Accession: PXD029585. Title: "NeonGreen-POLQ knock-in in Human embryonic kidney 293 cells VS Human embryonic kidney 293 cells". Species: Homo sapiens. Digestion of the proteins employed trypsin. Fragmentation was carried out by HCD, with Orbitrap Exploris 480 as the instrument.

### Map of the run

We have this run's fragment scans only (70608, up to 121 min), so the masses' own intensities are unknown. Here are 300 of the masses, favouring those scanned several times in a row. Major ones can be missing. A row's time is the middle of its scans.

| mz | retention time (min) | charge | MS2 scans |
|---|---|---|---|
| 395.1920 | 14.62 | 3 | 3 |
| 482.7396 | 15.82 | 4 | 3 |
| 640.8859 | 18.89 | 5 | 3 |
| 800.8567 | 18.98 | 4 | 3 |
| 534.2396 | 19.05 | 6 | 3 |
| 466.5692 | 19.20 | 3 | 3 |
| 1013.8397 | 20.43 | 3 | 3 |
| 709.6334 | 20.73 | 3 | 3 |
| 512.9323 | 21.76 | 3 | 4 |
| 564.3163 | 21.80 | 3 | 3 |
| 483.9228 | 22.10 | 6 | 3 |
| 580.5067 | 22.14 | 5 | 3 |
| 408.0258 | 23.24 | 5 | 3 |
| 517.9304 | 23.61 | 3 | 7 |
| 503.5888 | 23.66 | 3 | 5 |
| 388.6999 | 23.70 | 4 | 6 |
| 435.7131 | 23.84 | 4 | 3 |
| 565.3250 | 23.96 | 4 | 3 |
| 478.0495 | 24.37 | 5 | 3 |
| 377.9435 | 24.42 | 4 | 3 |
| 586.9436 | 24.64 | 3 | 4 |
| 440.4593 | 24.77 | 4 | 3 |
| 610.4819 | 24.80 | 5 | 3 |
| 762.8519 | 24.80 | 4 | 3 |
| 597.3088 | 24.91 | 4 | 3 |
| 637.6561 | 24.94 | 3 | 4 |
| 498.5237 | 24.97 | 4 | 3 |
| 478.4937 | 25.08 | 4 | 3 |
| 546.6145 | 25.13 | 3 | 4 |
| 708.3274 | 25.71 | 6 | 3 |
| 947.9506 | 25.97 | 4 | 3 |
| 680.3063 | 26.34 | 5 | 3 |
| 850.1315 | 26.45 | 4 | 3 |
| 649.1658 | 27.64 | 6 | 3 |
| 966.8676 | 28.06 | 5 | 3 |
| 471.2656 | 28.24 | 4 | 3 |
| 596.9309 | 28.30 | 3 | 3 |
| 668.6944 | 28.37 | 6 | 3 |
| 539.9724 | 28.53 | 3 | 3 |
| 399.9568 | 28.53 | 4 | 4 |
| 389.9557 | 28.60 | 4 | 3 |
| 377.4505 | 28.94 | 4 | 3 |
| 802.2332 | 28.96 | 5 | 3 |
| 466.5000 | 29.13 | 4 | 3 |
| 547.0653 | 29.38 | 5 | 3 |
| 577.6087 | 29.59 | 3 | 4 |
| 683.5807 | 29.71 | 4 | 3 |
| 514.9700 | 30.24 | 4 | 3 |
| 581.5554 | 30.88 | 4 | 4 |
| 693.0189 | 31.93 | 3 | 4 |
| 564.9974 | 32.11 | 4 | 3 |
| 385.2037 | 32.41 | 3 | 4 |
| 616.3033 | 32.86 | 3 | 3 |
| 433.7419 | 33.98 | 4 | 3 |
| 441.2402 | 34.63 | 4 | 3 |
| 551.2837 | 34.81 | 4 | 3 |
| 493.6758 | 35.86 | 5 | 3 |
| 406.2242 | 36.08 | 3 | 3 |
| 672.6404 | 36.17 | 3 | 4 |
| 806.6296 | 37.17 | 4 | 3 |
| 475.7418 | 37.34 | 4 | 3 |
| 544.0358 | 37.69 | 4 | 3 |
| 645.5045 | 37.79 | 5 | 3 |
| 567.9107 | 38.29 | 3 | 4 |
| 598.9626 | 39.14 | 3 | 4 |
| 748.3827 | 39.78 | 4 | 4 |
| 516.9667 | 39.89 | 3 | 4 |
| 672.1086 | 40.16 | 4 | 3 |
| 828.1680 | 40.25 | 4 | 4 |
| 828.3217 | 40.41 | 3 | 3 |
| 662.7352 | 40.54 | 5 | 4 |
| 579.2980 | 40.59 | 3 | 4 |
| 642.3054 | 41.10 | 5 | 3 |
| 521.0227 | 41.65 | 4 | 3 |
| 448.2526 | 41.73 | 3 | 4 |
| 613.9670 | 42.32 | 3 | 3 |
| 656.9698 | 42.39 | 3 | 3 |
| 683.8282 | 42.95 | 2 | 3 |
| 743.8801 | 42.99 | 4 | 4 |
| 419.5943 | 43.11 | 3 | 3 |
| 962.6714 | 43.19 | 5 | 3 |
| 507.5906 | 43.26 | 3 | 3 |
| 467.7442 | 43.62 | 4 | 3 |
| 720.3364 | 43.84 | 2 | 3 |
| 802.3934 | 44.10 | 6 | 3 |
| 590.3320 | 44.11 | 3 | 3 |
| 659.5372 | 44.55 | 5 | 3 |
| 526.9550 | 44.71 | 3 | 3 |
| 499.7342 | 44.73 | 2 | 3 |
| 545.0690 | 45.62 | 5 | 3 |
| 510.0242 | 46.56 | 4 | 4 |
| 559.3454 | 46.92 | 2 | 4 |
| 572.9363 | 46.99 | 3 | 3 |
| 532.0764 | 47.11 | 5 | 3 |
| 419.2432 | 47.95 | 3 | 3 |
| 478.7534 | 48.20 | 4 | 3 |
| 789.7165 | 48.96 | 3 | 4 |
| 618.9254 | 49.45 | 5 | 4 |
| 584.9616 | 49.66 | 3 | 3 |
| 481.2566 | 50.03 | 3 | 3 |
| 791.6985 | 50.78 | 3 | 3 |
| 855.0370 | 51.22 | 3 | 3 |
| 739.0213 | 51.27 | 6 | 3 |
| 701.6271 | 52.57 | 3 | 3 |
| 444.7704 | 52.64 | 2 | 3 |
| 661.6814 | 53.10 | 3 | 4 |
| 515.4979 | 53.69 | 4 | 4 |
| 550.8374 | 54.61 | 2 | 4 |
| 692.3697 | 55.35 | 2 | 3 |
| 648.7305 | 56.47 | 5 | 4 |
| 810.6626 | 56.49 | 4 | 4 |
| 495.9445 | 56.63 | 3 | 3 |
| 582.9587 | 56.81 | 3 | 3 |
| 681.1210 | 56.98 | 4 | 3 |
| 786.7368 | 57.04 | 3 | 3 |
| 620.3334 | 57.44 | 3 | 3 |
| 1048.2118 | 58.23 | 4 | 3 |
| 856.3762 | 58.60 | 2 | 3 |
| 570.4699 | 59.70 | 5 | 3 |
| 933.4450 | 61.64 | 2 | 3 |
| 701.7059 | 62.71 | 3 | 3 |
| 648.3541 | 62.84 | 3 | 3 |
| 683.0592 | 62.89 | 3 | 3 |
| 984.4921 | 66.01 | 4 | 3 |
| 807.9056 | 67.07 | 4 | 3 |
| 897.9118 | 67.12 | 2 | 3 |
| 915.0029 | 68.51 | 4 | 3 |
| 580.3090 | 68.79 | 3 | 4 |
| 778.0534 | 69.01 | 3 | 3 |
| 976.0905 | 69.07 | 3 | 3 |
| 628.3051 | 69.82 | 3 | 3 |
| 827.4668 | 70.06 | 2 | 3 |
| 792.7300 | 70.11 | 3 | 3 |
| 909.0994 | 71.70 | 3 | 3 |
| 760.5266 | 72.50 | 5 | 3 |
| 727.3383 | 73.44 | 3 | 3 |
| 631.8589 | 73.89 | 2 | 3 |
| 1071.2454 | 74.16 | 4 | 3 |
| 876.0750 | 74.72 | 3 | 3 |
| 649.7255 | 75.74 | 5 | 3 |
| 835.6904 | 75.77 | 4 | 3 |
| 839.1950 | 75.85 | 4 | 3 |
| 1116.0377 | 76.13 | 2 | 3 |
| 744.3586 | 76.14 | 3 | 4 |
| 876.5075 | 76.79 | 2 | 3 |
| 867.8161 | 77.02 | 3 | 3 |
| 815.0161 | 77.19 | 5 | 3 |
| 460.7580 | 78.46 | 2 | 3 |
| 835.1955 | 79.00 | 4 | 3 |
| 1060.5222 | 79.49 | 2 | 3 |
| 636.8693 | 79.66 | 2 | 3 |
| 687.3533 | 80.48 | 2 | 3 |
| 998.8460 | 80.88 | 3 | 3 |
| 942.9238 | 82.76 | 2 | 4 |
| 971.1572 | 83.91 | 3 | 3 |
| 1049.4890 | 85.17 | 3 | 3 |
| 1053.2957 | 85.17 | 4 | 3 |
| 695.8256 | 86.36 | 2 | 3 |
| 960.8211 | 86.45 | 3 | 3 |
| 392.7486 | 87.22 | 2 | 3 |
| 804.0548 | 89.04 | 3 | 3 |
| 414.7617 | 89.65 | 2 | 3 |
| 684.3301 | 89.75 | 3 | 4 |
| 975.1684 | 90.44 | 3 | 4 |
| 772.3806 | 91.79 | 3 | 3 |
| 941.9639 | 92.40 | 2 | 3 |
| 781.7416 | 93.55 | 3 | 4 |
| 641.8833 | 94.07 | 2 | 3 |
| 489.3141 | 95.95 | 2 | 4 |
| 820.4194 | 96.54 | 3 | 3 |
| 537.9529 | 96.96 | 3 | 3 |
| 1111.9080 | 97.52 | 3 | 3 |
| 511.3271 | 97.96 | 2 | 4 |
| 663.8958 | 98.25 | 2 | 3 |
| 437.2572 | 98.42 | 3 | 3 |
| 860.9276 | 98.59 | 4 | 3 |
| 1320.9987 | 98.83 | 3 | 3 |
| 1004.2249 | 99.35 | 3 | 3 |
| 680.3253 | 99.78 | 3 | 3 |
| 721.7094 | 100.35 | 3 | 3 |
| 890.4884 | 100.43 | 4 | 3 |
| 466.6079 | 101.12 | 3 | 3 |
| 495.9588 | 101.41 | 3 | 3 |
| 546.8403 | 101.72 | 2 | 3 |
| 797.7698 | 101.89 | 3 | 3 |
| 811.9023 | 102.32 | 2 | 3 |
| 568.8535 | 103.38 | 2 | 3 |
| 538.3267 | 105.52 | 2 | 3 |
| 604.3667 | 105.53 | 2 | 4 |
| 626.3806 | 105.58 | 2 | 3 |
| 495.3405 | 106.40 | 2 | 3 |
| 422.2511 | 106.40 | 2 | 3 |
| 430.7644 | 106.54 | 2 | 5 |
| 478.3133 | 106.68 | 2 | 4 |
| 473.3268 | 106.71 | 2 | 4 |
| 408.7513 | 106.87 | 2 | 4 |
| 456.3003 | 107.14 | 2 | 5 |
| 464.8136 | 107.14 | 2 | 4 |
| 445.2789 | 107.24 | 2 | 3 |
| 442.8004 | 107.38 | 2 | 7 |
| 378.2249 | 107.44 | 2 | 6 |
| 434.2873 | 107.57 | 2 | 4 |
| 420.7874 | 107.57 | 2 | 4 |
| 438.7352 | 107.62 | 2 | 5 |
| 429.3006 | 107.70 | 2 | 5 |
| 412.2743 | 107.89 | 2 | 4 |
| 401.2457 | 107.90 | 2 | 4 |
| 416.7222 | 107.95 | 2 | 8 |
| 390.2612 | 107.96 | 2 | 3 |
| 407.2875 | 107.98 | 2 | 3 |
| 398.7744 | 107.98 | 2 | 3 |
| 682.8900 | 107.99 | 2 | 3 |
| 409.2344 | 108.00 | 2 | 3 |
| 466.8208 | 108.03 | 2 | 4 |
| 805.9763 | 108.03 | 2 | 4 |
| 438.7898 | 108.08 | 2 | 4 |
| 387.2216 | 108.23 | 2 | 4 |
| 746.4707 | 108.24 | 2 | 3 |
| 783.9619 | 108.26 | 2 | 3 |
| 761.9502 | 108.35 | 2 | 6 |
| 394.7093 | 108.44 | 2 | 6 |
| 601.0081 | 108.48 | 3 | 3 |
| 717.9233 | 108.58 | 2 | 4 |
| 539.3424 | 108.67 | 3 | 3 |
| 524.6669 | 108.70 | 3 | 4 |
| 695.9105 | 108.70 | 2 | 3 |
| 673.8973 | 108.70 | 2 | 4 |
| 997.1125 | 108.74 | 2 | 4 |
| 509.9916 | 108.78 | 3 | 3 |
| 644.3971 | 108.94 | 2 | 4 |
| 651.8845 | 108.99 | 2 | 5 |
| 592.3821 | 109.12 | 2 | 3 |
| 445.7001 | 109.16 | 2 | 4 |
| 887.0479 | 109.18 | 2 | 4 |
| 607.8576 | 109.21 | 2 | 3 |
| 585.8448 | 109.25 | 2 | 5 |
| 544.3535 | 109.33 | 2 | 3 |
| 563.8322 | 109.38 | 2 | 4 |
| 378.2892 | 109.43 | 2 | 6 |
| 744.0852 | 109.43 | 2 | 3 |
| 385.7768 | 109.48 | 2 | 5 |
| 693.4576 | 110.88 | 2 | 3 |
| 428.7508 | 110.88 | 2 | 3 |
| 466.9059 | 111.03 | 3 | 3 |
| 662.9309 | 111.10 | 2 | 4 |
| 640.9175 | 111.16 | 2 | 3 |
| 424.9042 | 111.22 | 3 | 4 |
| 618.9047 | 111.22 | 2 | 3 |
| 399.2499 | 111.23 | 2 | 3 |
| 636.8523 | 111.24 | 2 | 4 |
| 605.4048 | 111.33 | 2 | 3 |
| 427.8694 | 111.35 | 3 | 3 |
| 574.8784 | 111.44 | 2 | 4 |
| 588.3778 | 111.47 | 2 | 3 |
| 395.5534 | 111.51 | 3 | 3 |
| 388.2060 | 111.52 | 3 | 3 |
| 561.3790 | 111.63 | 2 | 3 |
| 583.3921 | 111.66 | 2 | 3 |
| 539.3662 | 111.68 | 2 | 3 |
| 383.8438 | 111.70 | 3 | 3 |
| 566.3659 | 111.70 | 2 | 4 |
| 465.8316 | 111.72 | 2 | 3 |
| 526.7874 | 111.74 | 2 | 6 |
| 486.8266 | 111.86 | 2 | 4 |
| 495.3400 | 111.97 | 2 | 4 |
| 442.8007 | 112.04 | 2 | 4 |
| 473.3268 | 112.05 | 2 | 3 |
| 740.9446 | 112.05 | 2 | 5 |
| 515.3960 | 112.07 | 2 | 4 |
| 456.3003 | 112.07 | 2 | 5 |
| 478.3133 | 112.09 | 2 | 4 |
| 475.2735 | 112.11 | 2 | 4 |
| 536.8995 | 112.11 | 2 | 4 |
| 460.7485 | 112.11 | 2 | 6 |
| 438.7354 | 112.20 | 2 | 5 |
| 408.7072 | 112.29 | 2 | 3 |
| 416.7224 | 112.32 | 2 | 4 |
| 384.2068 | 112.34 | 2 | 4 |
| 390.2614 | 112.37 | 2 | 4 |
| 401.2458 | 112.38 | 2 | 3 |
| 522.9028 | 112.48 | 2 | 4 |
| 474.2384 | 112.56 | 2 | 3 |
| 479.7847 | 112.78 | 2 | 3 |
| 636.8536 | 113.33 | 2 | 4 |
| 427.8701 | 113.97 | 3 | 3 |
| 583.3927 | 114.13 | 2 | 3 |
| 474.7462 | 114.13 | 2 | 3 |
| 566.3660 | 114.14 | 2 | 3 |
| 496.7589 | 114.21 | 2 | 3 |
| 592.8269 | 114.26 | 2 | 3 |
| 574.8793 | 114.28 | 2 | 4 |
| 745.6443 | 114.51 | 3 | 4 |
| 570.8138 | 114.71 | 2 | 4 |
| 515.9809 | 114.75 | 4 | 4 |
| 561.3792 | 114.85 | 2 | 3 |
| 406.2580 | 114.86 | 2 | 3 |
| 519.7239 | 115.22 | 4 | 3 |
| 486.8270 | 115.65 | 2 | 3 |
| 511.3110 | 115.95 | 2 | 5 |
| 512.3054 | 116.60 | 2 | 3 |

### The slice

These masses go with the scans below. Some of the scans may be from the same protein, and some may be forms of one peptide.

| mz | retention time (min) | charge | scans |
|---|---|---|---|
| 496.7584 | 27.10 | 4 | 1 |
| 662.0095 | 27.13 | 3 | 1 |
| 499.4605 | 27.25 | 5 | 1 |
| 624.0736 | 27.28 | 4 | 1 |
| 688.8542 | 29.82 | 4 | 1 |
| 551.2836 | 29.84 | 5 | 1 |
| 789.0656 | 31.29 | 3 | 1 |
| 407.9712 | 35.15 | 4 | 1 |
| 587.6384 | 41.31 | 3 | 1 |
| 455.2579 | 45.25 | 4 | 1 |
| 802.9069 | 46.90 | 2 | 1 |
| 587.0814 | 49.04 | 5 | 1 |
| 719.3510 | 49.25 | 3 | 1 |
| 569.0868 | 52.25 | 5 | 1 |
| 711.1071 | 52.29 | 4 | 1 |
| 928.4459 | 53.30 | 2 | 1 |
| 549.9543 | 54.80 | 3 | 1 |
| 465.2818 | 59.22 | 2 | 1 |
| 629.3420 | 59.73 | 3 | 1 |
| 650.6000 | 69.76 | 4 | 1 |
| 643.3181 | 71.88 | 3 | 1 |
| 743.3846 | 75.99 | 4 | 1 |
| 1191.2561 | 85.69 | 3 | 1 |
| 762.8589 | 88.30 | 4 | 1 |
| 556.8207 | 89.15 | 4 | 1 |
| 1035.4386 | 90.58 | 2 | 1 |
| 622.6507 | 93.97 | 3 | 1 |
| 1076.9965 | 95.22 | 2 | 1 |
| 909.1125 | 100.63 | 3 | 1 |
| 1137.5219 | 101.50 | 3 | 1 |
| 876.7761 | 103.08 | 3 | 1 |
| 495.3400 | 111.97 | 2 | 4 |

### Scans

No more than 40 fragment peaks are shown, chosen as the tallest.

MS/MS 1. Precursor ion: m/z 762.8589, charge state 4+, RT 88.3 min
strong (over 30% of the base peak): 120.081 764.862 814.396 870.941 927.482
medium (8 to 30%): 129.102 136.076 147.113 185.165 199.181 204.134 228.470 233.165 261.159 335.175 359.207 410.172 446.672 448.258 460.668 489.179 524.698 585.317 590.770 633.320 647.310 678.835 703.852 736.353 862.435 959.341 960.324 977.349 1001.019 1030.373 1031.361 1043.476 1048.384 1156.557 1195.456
Interpreted peaks:
* 147.113 = y1 +K
* 204.134 = y2 +G
* 335.175 = y3 +M
* 448.258 = y4 +L
* 585.317 = y5 +H
* 678.835 = y12++
* 736.353 = y13++ +D
* 764.862 = y14++ +G
* 814.396 = y15++ +V
* 870.941 = y16++ +I
* 927.482 = y17++ +L
* 1001.019 = y18++ +F
* 977.349 = b9
* 1048.384 = b10 +A
* 1195.456 = b11 +F
* 129.102 = y1-H2O
* 862.435 = y16-NH3++
* 959.341 = b9-H2O
* 960.324 = b9-NH3
* 1030.373 = b10-H2O
* 1031.361 = b10-NH3
* 233.165 = internal FL-CO
* 261.159 = internal FL
* 120.081 = F immonium
Possible identities:
#1 QM(ox)EVCE(-h2o)VCGAFLIVGDAQSRVDDHLMGK (confidence 20%)
#2 QM(ox)E(-h2o)VCEVCGAFLIVGDAQSRVDDHLMGK (confidence 20%)
Localization is not certain.
From: Luc7-like protein 3 (LUC7L3, O95232), if the peptide is right

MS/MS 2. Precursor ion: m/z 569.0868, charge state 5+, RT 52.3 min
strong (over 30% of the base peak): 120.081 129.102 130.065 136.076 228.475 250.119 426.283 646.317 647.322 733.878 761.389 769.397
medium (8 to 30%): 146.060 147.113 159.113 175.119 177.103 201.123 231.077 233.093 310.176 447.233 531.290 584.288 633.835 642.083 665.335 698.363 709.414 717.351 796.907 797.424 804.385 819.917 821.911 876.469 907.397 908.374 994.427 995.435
Interpreted peaks:
* 147.113 = y1 +K
* 310.176 = y2 +Y
* 447.233 = y3 +H
* 584.288 = y4 +H
* 633.835 = y10++
* 698.363 = y11++ +E
* 733.878 = y12++ +A
* 769.397 = y13++ +A
* 819.917 = y14++ +T
* 129.102 = y1-H2O
* 250.119 = a2
* 120.081 = F immonium
* 136.076 = Y immonium
Possible identities:
#1 NYGFVHIEDKTAAEDAIRNLHHYK (confidence 90%)
From: RNA-binding protein 4 (RBM4, Q9BWF3) (or a close relative)
Another precursor seems to contribute: VRGLPWSCSADEVQR (3+, m/z 568.28): y1 175.119, b4 426.283, y4 531.290, y5 646.317, b6 709.414, y6 717.351, y7 804.385, y8 907.397, y9 994.427

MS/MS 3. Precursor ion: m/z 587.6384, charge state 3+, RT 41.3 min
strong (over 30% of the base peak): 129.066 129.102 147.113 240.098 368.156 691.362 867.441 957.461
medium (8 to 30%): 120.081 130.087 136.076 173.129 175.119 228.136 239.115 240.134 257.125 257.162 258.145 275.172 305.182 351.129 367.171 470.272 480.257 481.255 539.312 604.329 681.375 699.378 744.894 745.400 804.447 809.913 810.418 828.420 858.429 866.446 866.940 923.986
Interpreted peaks:
* 147.113 = y1 +K
* 305.182 = y3 +SA
* 604.329 = y6 +AEV
* 691.362 = y7 +S
* 804.447 = y8 +I
* 470.272 = b4
* 699.378 = b6 +TQ
* 828.420 = b7 +E
* 957.461 = b8 +E
* 129.102 = y1-H2O
* 130.087 = y1-NH3
* 258.145 = y5-H2O++
Possible identities:
#1 RLAETQEEISAEVSAK (confidence 99%)
From: Putative RNA-binding protein Luc7-like 1 (LUC7L, Q9NQ29)

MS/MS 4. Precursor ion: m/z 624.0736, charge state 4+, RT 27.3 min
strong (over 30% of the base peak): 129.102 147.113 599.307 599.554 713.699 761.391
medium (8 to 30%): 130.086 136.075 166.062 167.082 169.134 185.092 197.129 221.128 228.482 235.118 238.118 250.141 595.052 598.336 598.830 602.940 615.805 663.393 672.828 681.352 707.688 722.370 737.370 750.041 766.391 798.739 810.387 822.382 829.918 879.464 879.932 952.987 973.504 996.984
Interpreted peaks:
* 147.113 = y1 +K
* 598.336 = y10++
* 761.391 = y13++ +PND
* 829.918 = y14++ +H
* 879.464 = y15++ +V
* 952.987 = y16++ +F
* 681.352 = y17+++ +H
* 713.699 = y18+++ +P
* 737.370 = y19+++ +A
* 766.391 = y20+++ +S
* 798.739 = y21+++ +P
* 599.307 = y21++++
* 197.129 = b2 +VP
* 129.102 = y1-H2O
* 130.086 = y1-NH3
* 879.932 = b16-H2O++
* 169.134 = a2
* 167.082 = internal PS-H2O
* 185.092 = internal PS
* 235.118 = internal PH
* 599.554 = y21++++ isotope
Possible identities:
#1 VPSAPHFVHPNDHANREAELKK (confidence 99%)
From: Guanine nucleotide-binding protein-like 3-like protein (GNL3L, Q9NVN8)

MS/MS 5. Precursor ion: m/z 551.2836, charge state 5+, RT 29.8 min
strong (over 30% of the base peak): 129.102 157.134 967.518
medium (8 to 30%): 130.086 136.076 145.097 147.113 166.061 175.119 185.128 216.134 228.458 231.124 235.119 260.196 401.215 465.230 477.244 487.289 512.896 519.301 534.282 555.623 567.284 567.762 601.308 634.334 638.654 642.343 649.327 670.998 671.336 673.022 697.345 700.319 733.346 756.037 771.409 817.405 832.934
Interpreted peaks:
* 147.113 = y1 +K
* 260.196 = y2 +L
* 534.282 = y9++
* 697.345 = y12++ +PND
* 465.230 = y12+++
* 638.654 = y16+++
* 670.998 = y17+++ +P
* 756.037 = y20+++ +PSA
* 487.289 = b5
* 129.102 = y1-H2O
* 130.086 = y1-NH3
* 145.097 = a2
* 671.336 = y17+++ isotope
Possible identities:
#1 ATSKVPSAPHFVHPNDHANREAELK (confidence 90%)
From: Guanine nucleotide-binding protein-like 3-like protein (GNL3L, Q9NVN8)

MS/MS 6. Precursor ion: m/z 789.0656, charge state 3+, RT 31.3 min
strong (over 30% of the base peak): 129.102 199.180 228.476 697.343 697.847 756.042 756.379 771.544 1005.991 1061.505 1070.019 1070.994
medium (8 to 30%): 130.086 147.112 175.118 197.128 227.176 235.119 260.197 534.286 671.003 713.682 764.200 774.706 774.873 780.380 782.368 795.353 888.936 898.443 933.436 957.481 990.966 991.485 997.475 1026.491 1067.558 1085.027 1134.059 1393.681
Against scan 4, the neutral mass is about 128.09 Da lighter. Shared peaks include scan 4's b2 and y1. Moved by the same mass, divided by the ion's charge: that scan's y10++ to 534.286 (y9++ here), y13++ to 697.343 (y12++ here), y21+++ to 756.042 (y20+++ here).
Interpreted peaks:
* 147.112 = y1 +K
* 260.197 = y2 +L
* 1067.558 = y9
* 534.286 = y9++
* 1393.681 = y12 +PND
* 697.343 = y12++
* 1005.991 = y17++
* 1085.027 = y19++ +SA
* 756.042 = y20+++ +P
* 197.128 = b2 +VP
* 888.936 = b16++
* 129.102 = y1-H2O
* 130.086 = y1-NH3
* 997.475 = y17-NH3++
* 697.847 = y12++ isotope
* 756.379 = y20+++ isotope
Possible identities:
#1 VPSAPHFVHPNDHANREAELK (confidence 90%)
From: Guanine nucleotide-binding protein-like 3-like protein (GNL3L, Q9NVN8)

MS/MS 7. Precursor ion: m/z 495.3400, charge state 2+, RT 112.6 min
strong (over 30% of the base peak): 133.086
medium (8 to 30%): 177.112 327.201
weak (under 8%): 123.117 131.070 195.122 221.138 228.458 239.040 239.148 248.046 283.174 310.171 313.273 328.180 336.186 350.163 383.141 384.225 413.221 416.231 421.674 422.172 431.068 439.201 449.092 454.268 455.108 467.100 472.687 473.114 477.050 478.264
Interpreted peaks: none made
Possible identities: no peptide assigned

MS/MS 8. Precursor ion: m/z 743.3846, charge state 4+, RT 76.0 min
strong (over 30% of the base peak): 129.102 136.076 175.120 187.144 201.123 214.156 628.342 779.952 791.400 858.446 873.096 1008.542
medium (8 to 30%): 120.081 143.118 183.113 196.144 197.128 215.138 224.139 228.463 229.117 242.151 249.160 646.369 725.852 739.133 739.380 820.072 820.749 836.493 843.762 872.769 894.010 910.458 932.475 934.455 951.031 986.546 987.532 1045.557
Interpreted peaks:
* 175.120 = y1 +R
* 646.369 = y5
* 858.446 = y7 +PD
* 986.546 = y8 +K
* 820.072 = y20+++
* 843.762 = y21+++ +A
* 872.769 = y22+++ +S
* 910.458 = y23+++ +L
* 242.151 = b2 +QL
* 224.139 = b2-H2O
* 791.400 = b13-H2O++
* 934.455 = b16-H2O++
* 214.156 = a2
* 739.133 = precursor-NH3++++
* 120.081 = F immonium
* 136.076 = Y immonium
* 739.380 = precursor-NH3++++ isotope
* 873.096 = y22+++ isotope
Possible identities:
#1 QLLSASYEFQREFTQGVKPDWTIAR (confidence 90%)
From: m-AAA protease-interacting protein 1, mitochondrial (MAIP1, Q8WWC4)

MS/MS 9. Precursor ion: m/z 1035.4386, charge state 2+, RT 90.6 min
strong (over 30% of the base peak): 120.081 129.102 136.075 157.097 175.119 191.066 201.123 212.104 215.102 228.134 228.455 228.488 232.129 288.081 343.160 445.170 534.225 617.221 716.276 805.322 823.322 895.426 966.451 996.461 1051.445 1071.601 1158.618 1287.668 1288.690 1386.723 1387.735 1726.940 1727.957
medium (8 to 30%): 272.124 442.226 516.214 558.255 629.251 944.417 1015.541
Interpreted peaks:
* 191.066 = y2 +GD
* 201.123 = b2 +LS
* 534.225 = b5 +DSM
* 823.322 = b8 +MSA
* 1051.445 = b10 +LD
* 272.124 = y3-H2O
* 516.214 = b5-H2O
* 805.322 = b8-H2O
Possible identities:
#1 LSDSMMSALDLSGNADDGVGD (confidence 90%)
From: Guanine nucleotide-binding protein-like 3-like protein (GNL3L, Q9NVN8)

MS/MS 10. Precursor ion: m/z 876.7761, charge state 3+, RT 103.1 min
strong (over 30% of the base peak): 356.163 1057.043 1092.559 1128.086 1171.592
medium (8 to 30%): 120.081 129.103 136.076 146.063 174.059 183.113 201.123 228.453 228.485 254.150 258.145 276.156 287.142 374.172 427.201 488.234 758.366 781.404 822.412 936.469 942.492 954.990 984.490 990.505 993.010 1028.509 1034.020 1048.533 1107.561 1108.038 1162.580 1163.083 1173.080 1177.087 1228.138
Interpreted peaks:
* 276.156 = y2 +EK
* 488.234 = y4 +PD
* 942.492 = y8
* 822.412 = y14++
* 936.469 = y16++ +LD
* 993.010 = y17++ +L
* 1057.043 = y18++ +Q
* 1092.559 = y19++ +A
* 1128.086 = y20++ +A
* 1171.592 = y21++ +S
* 1228.138 = y22++ +I
* 174.059 = b1 +(ac)-M
* 287.142 = b2 +I
* 374.172 = b3 +S
* 1177.087 = b21++
* 129.103 = y1-H2O
* 258.145 = y2-H2O
* 984.490 = y17-NH3++
* 1048.533 = y18-NH3++
* 1162.580 = y21-H2O++
* 1163.083 = y21-NH3++
* 356.163 = b3-H2O
* 427.201 = b4-H2O
* 146.063 = a1
* 183.113 = internal IS-H2O
* 201.123 = internal IS
Possible identities:
#1 (ac)-MISAAQLLDELMGRDRNLAPDEK (confidence 99%)
From: Luc7-like protein 3 (LUC7L3, O95232)

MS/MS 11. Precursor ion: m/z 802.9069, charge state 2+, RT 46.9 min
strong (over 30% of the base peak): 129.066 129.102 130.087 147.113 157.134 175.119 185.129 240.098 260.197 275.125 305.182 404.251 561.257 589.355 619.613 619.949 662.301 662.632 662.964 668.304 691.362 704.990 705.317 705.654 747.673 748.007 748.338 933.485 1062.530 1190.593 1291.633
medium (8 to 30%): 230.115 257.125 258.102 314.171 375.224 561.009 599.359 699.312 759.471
Compared with scan 3, this peptide measures about 156.09 Da lighter. Recurring here: scan 3's y1, y3 and y7. Moved by the same mass: scan 3's b4 to 314.171 (b3 here).
Interpreted peaks:
* 147.113 = y1 +K
* 305.182 = y3 +SA
* 404.251 = y4 +V
* 691.362 = y7 +SAE
* 933.485 = y9 +EI
* 1062.530 = y10 +E
* 1190.593 = y11 +Q
* 1291.633 = y12 +T
* 185.129 = b2 +LA
* 314.171 = b3 +E
* 129.102 = y1-H2O
* 130.087 = y1-NH3
* 157.134 = a2
Possible identities:
#1 LAETQEEISAEVSAK (confidence 99%)
From: Putative RNA-binding protein Luc7-like 1 (LUC7L, Q9NQ29)

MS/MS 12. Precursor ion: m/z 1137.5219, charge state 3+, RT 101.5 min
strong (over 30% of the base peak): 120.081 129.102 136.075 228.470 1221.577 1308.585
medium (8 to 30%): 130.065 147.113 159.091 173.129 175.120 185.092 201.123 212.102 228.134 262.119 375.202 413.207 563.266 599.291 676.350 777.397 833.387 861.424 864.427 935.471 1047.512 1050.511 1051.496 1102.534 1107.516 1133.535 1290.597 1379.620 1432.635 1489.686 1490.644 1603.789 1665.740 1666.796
Interpreted peaks:
* 147.113 = y1 +K
* 563.266 = y5
* 676.350 = y6 +L
* 777.397 = y7 +T
* 864.427 = y8 +S
* 935.471 = y9 +A
* 1050.511 = y10 +D
* 1107.516 = y11 +G
* 1221.577 = y12 +N
* 1308.585 = y13 +S
* 1379.620 = y14 +A
* 1665.740 = y17 +GTQ
* 833.387 = y17++
* 262.119 = b2 +FN
* 375.202 = b3 +L
* 1102.534 = b9
* 129.102 = y1-H2O
* 1290.597 = y13-H2O
* 1489.686 = y15-H2O
* 1490.644 = y15-NH3
* 228.134 = internal NL
* 120.081 = F immonium
* 159.091 = W immonium
Possible identities:
#1 FNLEEVLQEWEAEQGTQASNGDASTLGEETK (confidence 99%)
From: REST corepressor 3 (RCOR3, Q9P2K3)

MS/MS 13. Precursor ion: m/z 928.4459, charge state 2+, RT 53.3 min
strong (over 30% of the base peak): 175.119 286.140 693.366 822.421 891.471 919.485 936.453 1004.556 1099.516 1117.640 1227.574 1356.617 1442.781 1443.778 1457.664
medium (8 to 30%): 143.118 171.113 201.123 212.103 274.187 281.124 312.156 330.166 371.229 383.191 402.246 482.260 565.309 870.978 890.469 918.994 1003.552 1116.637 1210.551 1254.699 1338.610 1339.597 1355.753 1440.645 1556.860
Interpreted peaks:
* 175.119 = y1 +R
* 274.187 = y2 +V
* 402.246 = y4 +GA
* 565.309 = y5 +Y
* 693.366 = y6 +Q
* 936.453 = y8 +NE
* 1099.516 = y9 +Y
* 1227.574 = y10 +Q
* 1356.617 = y11 +E
* 1457.664 = y12 +T
* 171.113 = b2 +VA
* 286.140 = b3 +D
* 1210.551 = y10-NH3
* 1338.610 = y11-H2O
* 1339.597 = y11-NH3
* 1440.645 = y12-NH3
* 482.260 = b5-H2O
* 143.118 = a2
* 312.156 = internal DLT-H2O
* 330.166 = internal DLT
Possible identities:
#1 VADLTEQYNEQYGAVR (confidence 99%)
From: RNA-binding protein 4 (RBM4, Q9BWF3)

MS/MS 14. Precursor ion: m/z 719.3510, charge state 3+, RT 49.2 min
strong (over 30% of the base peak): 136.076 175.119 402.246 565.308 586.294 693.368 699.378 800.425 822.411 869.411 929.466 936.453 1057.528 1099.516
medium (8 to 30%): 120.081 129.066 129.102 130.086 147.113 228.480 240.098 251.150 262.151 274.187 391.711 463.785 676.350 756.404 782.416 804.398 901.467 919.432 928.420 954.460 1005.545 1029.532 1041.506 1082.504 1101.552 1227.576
Against scan 13, the neutral mass is about 300.15 Da heavier. The peaks in common include scan 13's y1, y2, y4, y5, y6, y8, y9 and y10. Shifted by that mass: scan 13's b3 to 586.294 (b6 here).
Interpreted peaks:
* 175.119 = y1 +R
* 274.187 = y2 +V
* 402.246 = y4 +GA
* 565.308 = y5 +Y
* 693.368 = y6 +Q
* 822.411 = y7 +E
* 936.453 = y8 +N
* 1099.516 = y9 +Y
* 1227.576 = y10 +Q
* 586.294 = b6
* 699.378 = b7 +L
* 800.425 = b8 +T
* 929.466 = b9 +E
* 1057.528 = b10 +Q
* 804.398 = y7-H2O
* 919.432 = y8-NH3
* 782.416 = b8-H2O
* 391.711 = b8-H2O++
* 1029.532 = a10
* 129.066 = internal GA
* 136.076 = Y immonium
Possible identities:
#1 SGRVADLTEQYNEQYGAVR (confidence 99%)
From: RNA-binding protein 4 (RBM4, Q9BWF3)

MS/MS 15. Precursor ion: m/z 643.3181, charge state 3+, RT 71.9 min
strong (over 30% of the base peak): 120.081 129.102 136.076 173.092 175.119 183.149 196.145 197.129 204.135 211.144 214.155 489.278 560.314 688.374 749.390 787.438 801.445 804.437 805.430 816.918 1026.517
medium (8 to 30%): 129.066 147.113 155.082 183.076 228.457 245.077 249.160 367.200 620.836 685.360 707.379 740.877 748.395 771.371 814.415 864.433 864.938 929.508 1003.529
Interpreted peaks:
* 147.113 = y1 +K
* 204.135 = y2 +G
* 367.200 = y3 +Y
* 771.371 = y6 +FEQ
* 620.836 = y10++
* 685.360 = y11++ +E
* 749.390 = y12++ +Q
* 864.433 = y14++ +TE
* 129.102 = y1-H2O
* 740.877 = y12-NH3++
* 183.076 = b2-H2O
* 173.092 = a2
* 120.081 = F immonium
* 136.076 = Y immonium
* 864.938 = y14++ isotope
Possible identities:
#1 EATEQEIRSLFEQYGK (confidence 99%)
From: RNA-binding protein 4 (RBM4, Q9BWF3) (or a close relative)

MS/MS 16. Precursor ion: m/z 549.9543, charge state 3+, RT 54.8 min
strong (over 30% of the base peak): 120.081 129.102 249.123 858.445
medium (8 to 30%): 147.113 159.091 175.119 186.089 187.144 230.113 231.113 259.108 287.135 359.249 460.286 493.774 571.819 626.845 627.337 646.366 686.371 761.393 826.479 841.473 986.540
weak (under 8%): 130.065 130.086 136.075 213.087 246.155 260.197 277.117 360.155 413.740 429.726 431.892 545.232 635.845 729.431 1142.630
Compared with scan 8, this peptide measures about 1322.67 Da lighter. Shared peaks include scan 8's y1, y5, y7 and y8.
Interpreted peaks:
* 175.119 = y1 +R
* 246.155 = y2 +A
* 460.286 = y4 +TI
* 646.366 = y5 +W
* 761.393 = y6 +D
* 858.445 = y7 +P
* 429.726 = y7++
* 986.540 = y8 +K
* 493.774 = y8++
* 1142.630 = y10 +GV
* 571.819 = y10++
* 635.845 = y11++ +Q
* 686.371 = y12++ +T
* 277.117 = b2 +EF
* 626.845 = y11-H2O++
* 627.337 = y11-NH3++
* 259.108 = b2-H2O
* 360.155 = b3-H2O
* 545.232 = b5-H2O
* 249.123 = a2
* 213.087 = internal PD
* 230.113 = internal TQ
* 287.135 = internal TQG
* 120.081 = F immonium
* 159.091 = W immonium
Possible identities:
#1 EFTQGVKPDWTIAR (confidence 99%)
From: m-AAA protease-interacting protein 1, mitochondrial (MAIP1, Q8WWC4)

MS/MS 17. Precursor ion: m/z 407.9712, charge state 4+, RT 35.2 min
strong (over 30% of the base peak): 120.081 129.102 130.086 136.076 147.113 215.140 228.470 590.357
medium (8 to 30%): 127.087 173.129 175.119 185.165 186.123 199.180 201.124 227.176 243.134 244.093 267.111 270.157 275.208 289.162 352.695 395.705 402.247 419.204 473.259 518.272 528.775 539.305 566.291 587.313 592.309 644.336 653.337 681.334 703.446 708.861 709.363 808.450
Interpreted peaks:
* 147.113 = y1 +K
* 275.208 = y2 +K
* 808.450 = y6
* 270.157 = y6+++
* 473.259 = y7++ +H
* 587.313 = y9++ +VE
* 644.336 = y10++ +N
* 708.861 = y11++ +E
* 129.102 = y1-H2O
* 130.086 = y1-NH3
* 528.775 = y8-H2O++
* 185.165 = a2
* 136.076 = Y immonium
* 709.363 = y11++ isotope
Possible identities:
#1 VLENVEHYQELKK (confidence 99%)
From: Alpha-1,3/1,6-mannosyltransferase ALG2 (ALG2, Q9H553)

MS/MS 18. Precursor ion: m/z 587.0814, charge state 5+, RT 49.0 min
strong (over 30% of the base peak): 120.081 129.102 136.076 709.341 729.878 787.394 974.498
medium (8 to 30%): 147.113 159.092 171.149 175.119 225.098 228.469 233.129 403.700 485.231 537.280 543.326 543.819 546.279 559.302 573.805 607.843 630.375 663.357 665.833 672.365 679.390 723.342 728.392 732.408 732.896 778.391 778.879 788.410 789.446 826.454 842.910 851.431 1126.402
Interpreted peaks:
* 147.113 = y1 +K
* 630.375 = y5
* 543.326 = y8++ +WLR
* 607.843 = y9++ +E
* 672.365 = y10++ +E
* 729.878 = y11++ +D
* 787.394 = y12++ +D
* 851.431 = y13++ +Q
* 546.279 = b5
* 709.341 = b6 +Y
* 403.700 = b7++ +P
* 485.231 = b8++ +Y
* 129.102 = y1-H2O
* 663.357 = y10-H2O++
* 778.391 = y12-H2O++
* 778.879 = y12-NH3++
* 842.910 = y13-NH3++
* 225.098 = internal SH
* 136.076 = Y immonium
* 159.092 = W immonium
Possible identities:
#1 ASHHIYPYSSSQDDEEWLRPVMRK (confidence 99%)
From: SWI/SNF complex subunit SMARCC1 (SMARCC1, Q92922)

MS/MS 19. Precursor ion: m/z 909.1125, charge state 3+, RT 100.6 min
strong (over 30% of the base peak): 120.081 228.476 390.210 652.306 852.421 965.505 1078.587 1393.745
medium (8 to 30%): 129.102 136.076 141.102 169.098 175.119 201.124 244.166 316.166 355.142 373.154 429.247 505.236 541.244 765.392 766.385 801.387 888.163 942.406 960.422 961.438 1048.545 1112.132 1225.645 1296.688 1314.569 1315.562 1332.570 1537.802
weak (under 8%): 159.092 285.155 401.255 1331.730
Interpreted peaks:
* 175.119 = y1 +R
* 390.210 = y4 +GGT
* 505.236 = y5 +D
* 652.306 = y6 +F
* 765.392 = y7 +L
* 852.421 = y8 +S
* 965.505 = y9 +L
* 1078.587 = y10 +L
* 1225.645 = y11 +F
* 1296.688 = y12 +A
* 1393.745 = y13 +P
* 1537.802 = y15 +GS
* 960.422 = b9
* 1332.570 = b13
* 942.406 = b9-H2O
* 1314.569 = b13-H2O
* 141.102 = internal PA-CO
* 169.098 = internal PA
* 201.124 = internal LS
* 316.166 = internal PAF
* 373.154 = internal PMGS
* 429.247 = internal PAFL
* 541.244 = internal PMGSPA
* 120.081 = F immonium
* 1315.562 = b13-H2O isotope
Possible identities:
#1 QDASEKDSVPMGSPAFLLSLFDGGTR (confidence 99%)
From: a variant or close relative of Bromodomain-containing protein 8 (BRD8, Q9H0E9)

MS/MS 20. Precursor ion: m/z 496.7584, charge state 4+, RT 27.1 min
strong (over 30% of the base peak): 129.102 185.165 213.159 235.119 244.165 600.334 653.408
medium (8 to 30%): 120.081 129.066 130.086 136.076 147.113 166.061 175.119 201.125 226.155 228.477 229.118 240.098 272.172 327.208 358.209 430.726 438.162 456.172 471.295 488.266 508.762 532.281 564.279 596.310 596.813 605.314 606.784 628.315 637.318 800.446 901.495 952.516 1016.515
Interpreted peaks:
* 147.113 = y1 +K
* 244.165 = y2 +P
* 358.209 = y3 +N
* 471.295 = y4 +I
* 600.334 = y5 +E
* 800.446 = y7 +TV
* 628.315 = y16+++
* 129.102 = y1-H2O
* 130.086 = y1-NH3
* 226.155 = y2-H2O
Possible identities:
#1 TPHPHEEKVETVEINPK (confidence 90%)
From: POC1 centriolar protein homolog B (POC1B, Q8TC44)

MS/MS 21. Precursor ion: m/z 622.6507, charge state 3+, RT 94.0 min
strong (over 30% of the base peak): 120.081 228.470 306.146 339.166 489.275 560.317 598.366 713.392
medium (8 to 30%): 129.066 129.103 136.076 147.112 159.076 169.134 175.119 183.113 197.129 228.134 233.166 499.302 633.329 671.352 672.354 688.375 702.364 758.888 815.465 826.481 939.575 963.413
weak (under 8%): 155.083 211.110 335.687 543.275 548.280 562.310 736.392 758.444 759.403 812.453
Interpreted peaks: none made
Possible identities: no reliable match

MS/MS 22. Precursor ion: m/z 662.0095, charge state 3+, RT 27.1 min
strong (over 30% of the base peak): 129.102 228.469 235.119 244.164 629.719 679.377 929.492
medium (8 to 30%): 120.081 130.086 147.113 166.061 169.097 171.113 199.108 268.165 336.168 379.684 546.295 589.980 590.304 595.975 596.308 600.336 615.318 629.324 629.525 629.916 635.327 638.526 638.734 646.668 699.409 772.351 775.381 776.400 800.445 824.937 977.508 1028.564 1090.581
The same neutral mass as scan 20, at another charge and at about the same time. The peaks in common include that scan's y1, y2, y5 and y7.
Interpreted peaks:
* 147.113 = y1 +K
* 244.164 = y2 +P
* 600.336 = y5 +EIN
* 699.409 = y6 +V
* 800.445 = y7 +T
* 929.492 = y8 +E
* 1028.564 = y9 +V
* 776.400 = y13++
* 824.937 = y14++ +P
* 595.975 = y15+++ +H
* 199.108 = b2 +TP
* 336.168 = b3 +H
* 129.102 = y1-H2O
* 130.086 = y1-NH3
* 171.113 = a2
* 596.308 = y15+++ isotope
Possible identities:
#1 TPHPHEEKVETVEINPK (confidence 99%)
From: POC1 centriolar protein homolog B (POC1B, Q8TC44)

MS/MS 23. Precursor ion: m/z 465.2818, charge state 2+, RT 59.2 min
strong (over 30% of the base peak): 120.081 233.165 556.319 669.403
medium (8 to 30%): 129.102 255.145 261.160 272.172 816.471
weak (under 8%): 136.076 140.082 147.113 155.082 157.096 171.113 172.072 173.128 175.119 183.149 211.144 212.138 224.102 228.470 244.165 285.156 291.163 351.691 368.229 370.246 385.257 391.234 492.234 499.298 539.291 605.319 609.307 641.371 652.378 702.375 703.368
Interpreted peaks:
* 175.119 = y1 +R
* 272.172 = y2 +P
* 385.257 = y3 +L
* 499.298 = y4 +N
* 556.319 = y5 +G
* 669.403 = y6 +I
* 816.471 = y7 +F
* 261.160 = b2 +LF
* 255.145 = y2-NH3
* 368.229 = y3-NH3
* 539.291 = y5-NH3
* 652.378 = y6-NH3
* 641.371 = b6-NH3
* 233.165 = a2
* 171.113 = internal IG
* 172.072 = internal GN
* 183.149 = internal LP-CO
* 211.144 = internal LP
* 285.156 = internal IGN
* 120.081 = F immonium
Possible identities:
#1 LFIGNLPR (confidence 99%)
From: RNA-binding protein 4 (RBM4, Q9BWF3) (or a close relative)

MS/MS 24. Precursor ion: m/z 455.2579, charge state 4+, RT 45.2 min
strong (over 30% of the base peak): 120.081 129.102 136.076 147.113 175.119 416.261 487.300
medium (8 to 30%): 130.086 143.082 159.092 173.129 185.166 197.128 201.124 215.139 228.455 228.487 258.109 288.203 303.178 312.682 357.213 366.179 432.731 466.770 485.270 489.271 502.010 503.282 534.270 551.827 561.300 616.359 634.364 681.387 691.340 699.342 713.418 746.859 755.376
Interpreted peaks:
* 147.113 = y1 +K
* 503.282 = y4 +EQV
* 616.359 = y5 +L
* 713.418 = y6 +P
* 357.213 = y6++
* 366.179 = b3 +IDH
* 432.731 = b7++
* 489.271 = b8++ +L
* 129.102 = y1-H2O
* 130.086 = y1-NH3
* 485.270 = y4-H2O
* 201.124 = a2
Possible identities:
#1 IDHLKEQLQPLEQVK (confidence 99%)
From: Calcium uniporter regulatory subunit MCUb, mitochondrial (MCUB, Q9NWR8)

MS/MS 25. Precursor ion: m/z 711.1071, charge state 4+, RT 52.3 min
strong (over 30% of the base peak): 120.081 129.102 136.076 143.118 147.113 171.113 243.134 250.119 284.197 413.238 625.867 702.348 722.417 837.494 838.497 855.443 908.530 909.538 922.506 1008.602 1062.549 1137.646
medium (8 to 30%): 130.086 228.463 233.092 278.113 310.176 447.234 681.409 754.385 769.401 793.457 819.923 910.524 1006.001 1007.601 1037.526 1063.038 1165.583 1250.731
Same neutral mass as scan 2, at another charge and at about the same time. The peaks in common include that scan's y1, y2, y3, y13++ and y14++.
Interpreted peaks:
* 147.113 = y1 +K
* 310.176 = y2 +Y
* 447.234 = y3 +H
* 769.401 = y13++
* 819.923 = y14++ +T
* 1006.001 = y17++ +EDK
* 1062.549 = y18++ +I
* 754.385 = y19+++ +H
* 855.443 = y22+++ +GFV
* 278.113 = b2 +NY
* 129.102 = y1-H2O
* 130.086 = y1-NH3
* 250.119 = a2
* 120.081 = F immonium
* 136.076 = Y immonium
Possible identities:
#1 NYGFVHIEDKTAAEDAIRNLHHYK (confidence 90%)
From: RNA-binding protein 4 (RBM4, Q9BWF3) (or a close relative)

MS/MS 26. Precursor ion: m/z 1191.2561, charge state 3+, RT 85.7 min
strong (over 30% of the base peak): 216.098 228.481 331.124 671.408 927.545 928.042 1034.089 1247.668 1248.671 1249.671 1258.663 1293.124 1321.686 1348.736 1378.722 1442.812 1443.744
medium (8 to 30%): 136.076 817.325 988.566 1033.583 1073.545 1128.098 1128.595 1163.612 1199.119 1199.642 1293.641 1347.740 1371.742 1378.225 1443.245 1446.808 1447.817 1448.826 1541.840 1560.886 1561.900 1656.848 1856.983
Interpreted peaks:
* 671.408 = y6
* 1073.545 = y10
* 1258.663 = y12 +GK
* 1371.742 = y13 +I
* 1442.812 = y14 +A
* 1541.840 = y15 +V
* 1656.848 = y16 +D
* 1856.983 = y18 +EA
* 1128.098 = y22++
* 1163.612 = y23++ +A
* 1199.119 = y24++ +A
* 1249.671 = y25++ +T
* 1321.686 = y27++ +GS
* 1378.225 = y28++ +L
* 216.098 = b2 +SQ
* 331.124 = b3 +D
* 817.325 = b7
* 1128.595 = y22++ isotope
* 1378.722 = y28++ isotope
Possible identities:
#1 SQDLDEELGSTAAGEIVEADVAIGKGDETPLTNVK (confidence 90%)
From: Bromodomain-containing protein 8 (BRD8, Q9H0E9)

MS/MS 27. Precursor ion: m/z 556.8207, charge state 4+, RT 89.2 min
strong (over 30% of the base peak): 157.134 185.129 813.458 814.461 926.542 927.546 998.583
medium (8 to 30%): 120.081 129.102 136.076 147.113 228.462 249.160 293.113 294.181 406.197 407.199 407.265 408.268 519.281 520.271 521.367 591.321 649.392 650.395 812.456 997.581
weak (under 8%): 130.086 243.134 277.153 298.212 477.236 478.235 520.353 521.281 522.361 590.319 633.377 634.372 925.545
Interpreted peaks:
* 147.113 = y1 +K
* 633.377 = y11++
* 129.102 = y1-H2O
* 130.086 = y1-NH3
* 120.081 = F immonium
Possible identities:
#1 FDLLEELVAKEVLHALKEK (confidence 60%)
From: m-AAA protease-interacting protein 1, mitochondrial (MAIP1, Q8WWC4), if the peptide is right
Another precursor seems to contribute: IAIYELLFK (2+, m/z 555.33): b2 185.129, y2 294.181, b3 298.212, y3 407.265, y4 520.353, b5 590.319, y5 649.392, y6 812.456, y7 925.545

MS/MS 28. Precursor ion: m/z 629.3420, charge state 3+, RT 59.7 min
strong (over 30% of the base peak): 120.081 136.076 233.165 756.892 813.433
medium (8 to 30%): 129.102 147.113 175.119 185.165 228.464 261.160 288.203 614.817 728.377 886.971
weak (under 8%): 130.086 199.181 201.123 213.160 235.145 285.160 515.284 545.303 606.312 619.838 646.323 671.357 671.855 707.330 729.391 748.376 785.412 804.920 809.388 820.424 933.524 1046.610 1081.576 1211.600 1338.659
Interpreted peaks:
* 175.119 = y1 +R
* 288.203 = y2 +I
* 614.817 = y10++
* 728.377 = y12++ +NL
* 756.892 = y13++ +G
* 813.433 = y14++ +I
* 886.971 = y15++ +F
* 261.160 = b2 +LF
* 545.303 = b5 +IGN
* 671.357 = b12++
* 1211.600 = y10-NH3
* 606.312 = y10-NH3++
* 748.376 = y13-NH3++
* 804.920 = y14-NH3++
* 233.165 = a2
* 120.081 = F immonium
* 671.855 = b12++ isotope
Possible identities:
#1 LFIGNLPREATEQEIR (confidence 99%)
From: RNA-binding protein 4 (RBM4, Q9BWF3) (or a close relative)
Another precursor seems to contribute: KGTDIMYTGTLDCWRK (3+, m/z 629.97): y1 147.113, b5 515.284, b6 646.323, y5 707.330, b7 809.388

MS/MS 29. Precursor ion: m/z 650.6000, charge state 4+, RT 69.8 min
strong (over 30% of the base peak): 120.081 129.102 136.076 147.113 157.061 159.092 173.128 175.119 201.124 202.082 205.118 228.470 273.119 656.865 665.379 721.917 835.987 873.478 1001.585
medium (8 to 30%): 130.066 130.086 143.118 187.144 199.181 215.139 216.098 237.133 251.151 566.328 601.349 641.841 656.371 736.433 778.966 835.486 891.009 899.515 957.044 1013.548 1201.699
Interpreted peaks:
* 175.119 = y1 +R
* 873.478 = y7
* 1001.585 = y8 +K
* 1201.699 = y10 +SL
* 601.349 = y10++
* 665.379 = y11++ +Q
* 721.917 = y12++ +I
* 835.486 = y14++ +NL
* 899.515 = y15++ +Q
* 1013.548 = y17++ +NN
* 202.082 = b2 +SN
* 273.119 = b3 +A
* 656.371 = y11-H2O++
* 656.865 = y11-NH3++
* 891.009 = y15-NH3++
* 835.987 = y14++ isotope
Possible identities:
#1 SNASLTNNQNLIQSLKEDLNKVR (confidence 99%)
From: Nucleoprotein TPR (TPR, P12270)

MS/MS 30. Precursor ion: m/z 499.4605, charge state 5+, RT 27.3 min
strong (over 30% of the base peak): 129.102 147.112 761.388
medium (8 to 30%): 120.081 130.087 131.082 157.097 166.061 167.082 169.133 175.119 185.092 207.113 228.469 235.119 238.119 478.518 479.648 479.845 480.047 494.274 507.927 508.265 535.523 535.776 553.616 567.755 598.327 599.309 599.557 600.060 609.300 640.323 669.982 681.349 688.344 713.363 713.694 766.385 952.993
Same neutral mass as scan 4, in a different charge state and at about the same time. Shared peaks include that scan's y1, y10++, y13++, y16++, y17+++, y18+++ and y20+++.
Interpreted peaks:
* 147.112 = y1 +K
* 494.274 = y8++
* 598.327 = y10++ +HA
* 761.388 = y13++ +PND
* 507.927 = y13+++
* 553.616 = y14+++ +H
* 952.993 = y16++ +FV
* 681.349 = y17+++ +H
* 713.694 = y18+++ +P
* 766.385 = y20+++ +SA
* 479.648 = y21^5 +P
* 129.102 = y1-H2O
* 130.087 = y1-NH3
* 169.133 = a2
* 120.081 = F immonium
* 479.845 = y21^5 isotope
* 480.047 = y21^5 2nd isotope
* 508.265 = y13+++ isotope
Possible identities:
#1 VPSAPHFVHPNDHANREAELKK (confidence 90%)
From: Guanine nucleotide-binding protein-like 3-like protein (GNL3L, Q9NVN8)

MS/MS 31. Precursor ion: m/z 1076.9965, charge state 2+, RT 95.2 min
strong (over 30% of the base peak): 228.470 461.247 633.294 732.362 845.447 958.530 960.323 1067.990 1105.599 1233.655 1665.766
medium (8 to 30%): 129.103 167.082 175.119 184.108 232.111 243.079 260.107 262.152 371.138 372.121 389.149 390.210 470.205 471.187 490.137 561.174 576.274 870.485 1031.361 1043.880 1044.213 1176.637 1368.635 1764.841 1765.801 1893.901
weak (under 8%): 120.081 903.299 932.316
Interpreted peaks:
* 175.119 = y1 +R
* 262.152 = y2 +S
* 390.210 = y3 +Q
* 461.247 = y4 +A
* 576.274 = y5 +D
* 633.294 = y6 +G
* 732.362 = y7 +V
* 845.447 = y8 +I
* 958.530 = y9 +L
* 1105.599 = y10 +F
* 1176.637 = y11 +A
* 1233.655 = y12 +G
* 903.299 = b8-NH3
* 960.323 = b9-NH3
* 1031.361 = b10-NH3
* 1067.990 = precursor-H2O++
* 260.107 = internal VCG
* 371.138 = internal E(-h2o)VCG
* 120.081 = F immonium
Possible identities:
#1 QM(ox)EVCE(-h2o)VCGAFLIVGDAQSR (confidence 45%)
#2 QM(ox)E(-h2o)VCEVCGAFLIVGDAQSR (confidence 40%)
Localization is not certain.
From: Luc7-like protein 3 (LUC7L3, O95232)

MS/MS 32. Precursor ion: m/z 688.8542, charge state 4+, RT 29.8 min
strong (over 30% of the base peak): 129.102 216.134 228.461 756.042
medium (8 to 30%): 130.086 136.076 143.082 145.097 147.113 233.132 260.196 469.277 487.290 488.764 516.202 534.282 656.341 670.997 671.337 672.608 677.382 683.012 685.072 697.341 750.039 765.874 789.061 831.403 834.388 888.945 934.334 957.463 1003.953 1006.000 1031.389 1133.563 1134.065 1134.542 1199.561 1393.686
The same neutral mass as scan 5, at another charge and at about the same time. Shared peaks include scan 5's b5, y1, y2, y9++, y12++, y17+++ and y20+++.
Interpreted peaks:
* 147.113 = y1 +K
* 260.196 = y2 +L
* 534.282 = y9++
* 1393.686 = y12 +PND
* 697.341 = y12++
* 765.874 = y13++ +H
* 888.945 = y15++ +FV
* 957.463 = y16++ +H
* 1006.000 = y17++ +P
* 670.997 = y17+++
* 1133.563 = y20++ +PSA
* 756.042 = y20+++
* 789.061 = y21+++ +V
* 487.290 = b5
* 488.764 = b10++
* 129.102 = y1-H2O
* 130.086 = y1-NH3
* 469.277 = b5-H2O
* 145.097 = a2
* 216.134 = internal SK
* 671.337 = y17+++ isotope
* 1134.065 = y20++ isotope
Possible identities:
#1 ATSKVPSAPHFVHPNDHANREAELK (confidence 90%)
From: Guanine nucleotide-binding protein-like 3-like protein (GNL3L, Q9NVN8)

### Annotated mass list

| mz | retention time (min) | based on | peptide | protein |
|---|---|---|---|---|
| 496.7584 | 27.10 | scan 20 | TPHPHEEKVETVEINPK | POC1B |
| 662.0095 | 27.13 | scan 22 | TPHPHEEKVETVEINPK | POC1B |
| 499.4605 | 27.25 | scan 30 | VPSAPHFVHPNDHANREAELKK | GNL3L |
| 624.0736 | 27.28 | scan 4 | VPSAPHFVHPNDHANREAELKK | GNL3L |
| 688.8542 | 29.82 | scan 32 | ATSKVPSAPHFVHPNDHANREAELK | GNL3L |
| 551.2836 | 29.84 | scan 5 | ATSKVPSAPHFVHPNDHANREAELK | GNL3L |
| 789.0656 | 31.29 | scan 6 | VPSAPHFVHPNDHANREAELK | GNL3L |
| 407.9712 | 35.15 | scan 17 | VLENVEHYQELKK | ALG2 |
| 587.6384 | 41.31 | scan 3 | RLAETQEEISAEVSAK | LUC7L |
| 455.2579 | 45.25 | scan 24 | IDHLKEQLQPLEQVK | MCUB |
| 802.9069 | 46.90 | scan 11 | LAETQEEISAEVSAK | LUC7L |
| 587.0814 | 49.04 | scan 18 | ASHHIYPYSSSQDDEEWLRPVMRK | SMARCC1 |
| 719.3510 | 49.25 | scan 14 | SGRVADLTEQYNEQYGAVR | RBM4 |
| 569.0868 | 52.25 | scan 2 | NYGFVHIEDKTAAEDAIRNLHHYK | RBM4 (or a close relative) |
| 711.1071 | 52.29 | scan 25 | NYGFVHIEDKTAAEDAIRNLHHYK | RBM4 (or a close relative) |
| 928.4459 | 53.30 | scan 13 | VADLTEQYNEQYGAVR | RBM4 |
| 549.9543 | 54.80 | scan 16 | EFTQGVKPDWTIAR | MAIP1 |
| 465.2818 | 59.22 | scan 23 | LFIGNLPR | RBM4 (or a close relative) |
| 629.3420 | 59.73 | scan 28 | LFIGNLPREATEQEIR | RBM4 (or a close relative) |
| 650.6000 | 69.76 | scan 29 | SNASLTNNQNLIQSLKEDLNKVR | TPR |
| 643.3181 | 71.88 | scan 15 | EATEQEIRSLFEQYGK | RBM4 (or a close relative) |
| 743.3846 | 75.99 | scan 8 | QLLSASYEFQREFTQGVKPDWTIAR | MAIP1 |
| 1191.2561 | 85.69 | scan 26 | SQDLDEELGSTAAGEIVEADVAIGKGDETPLTNVK | BRD8 |
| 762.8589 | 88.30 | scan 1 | QM(ox)EVCE(-h2o)VCGAFLIVGDAQSRVDDHLMGK (only a guess) | LUC7L3, if the peptide is right |
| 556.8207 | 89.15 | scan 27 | FDLLEELVAKEVLHALKEK (uncertain) | MAIP1, if the peptide is right |
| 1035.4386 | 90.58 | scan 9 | LSDSMMSALDLSGNADDGVGD | GNL3L |
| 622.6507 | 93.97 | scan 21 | unassigned | - |
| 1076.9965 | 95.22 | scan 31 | QM(ox)EVCE(-h2o)VCGAFLIVGDAQSR (site uncertain) | LUC7L3 |
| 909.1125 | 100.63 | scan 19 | QDASEKDSVPMGSPAFLLSLFDGGTR | a variant or close relative of BRD8 |
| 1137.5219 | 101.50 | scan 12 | FNLEEVLQEWEAEQGTQASNGDASTLGEETK | RCOR3 |
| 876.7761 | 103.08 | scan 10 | (ac)-MISAAQLLDELMGRDRNLAPDEK | LUC7L3 |
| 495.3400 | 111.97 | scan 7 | unassigned | - |

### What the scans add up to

- Scans 2, 13, 14, 15, 23, 25 and 28: 6 peptides of RNA-binding protein 4 (RBM4, Q9BWF3). These scans cover residues 4-27, 36-59 and 180-198 of its 364 residues. 4 of the peptides could also come from a close relative.
- Scans 3 and 11: 2 peptides of Putative RNA-binding protein Luc7-like 1 (LUC7L, Q9NQ29). These scans cover residues 107-122 of its 371 residues.
- Scans 4, 5, 6, 9, 30 and 32: 4 peptides of Guanine nucleotide-binding protein-like 3-like protein (GNL3L, Q9NVN8). These scans cover residues 36-61 and 562-582 of its 582 residues.
- Scans 8 and 16: 2 peptides of m-AAA protease-interacting protein 1, mitochondrial (MAIP1, Q8WWC4). These scans cover residues 259-283 of its 291 residues. Scan 27 may belong here too.
- Scans 10 and 31: 2 peptides of Luc7-like protein 3 (LUC7L3, O95232). These scans cover residues 1-23 and 188-207 of its 432 residues. Scan 1 may belong here too.
- Scans 19 and 26: 2 peptides of Bromodomain-containing protein 8 (BRD8, Q9H0E9) or of its close relatives.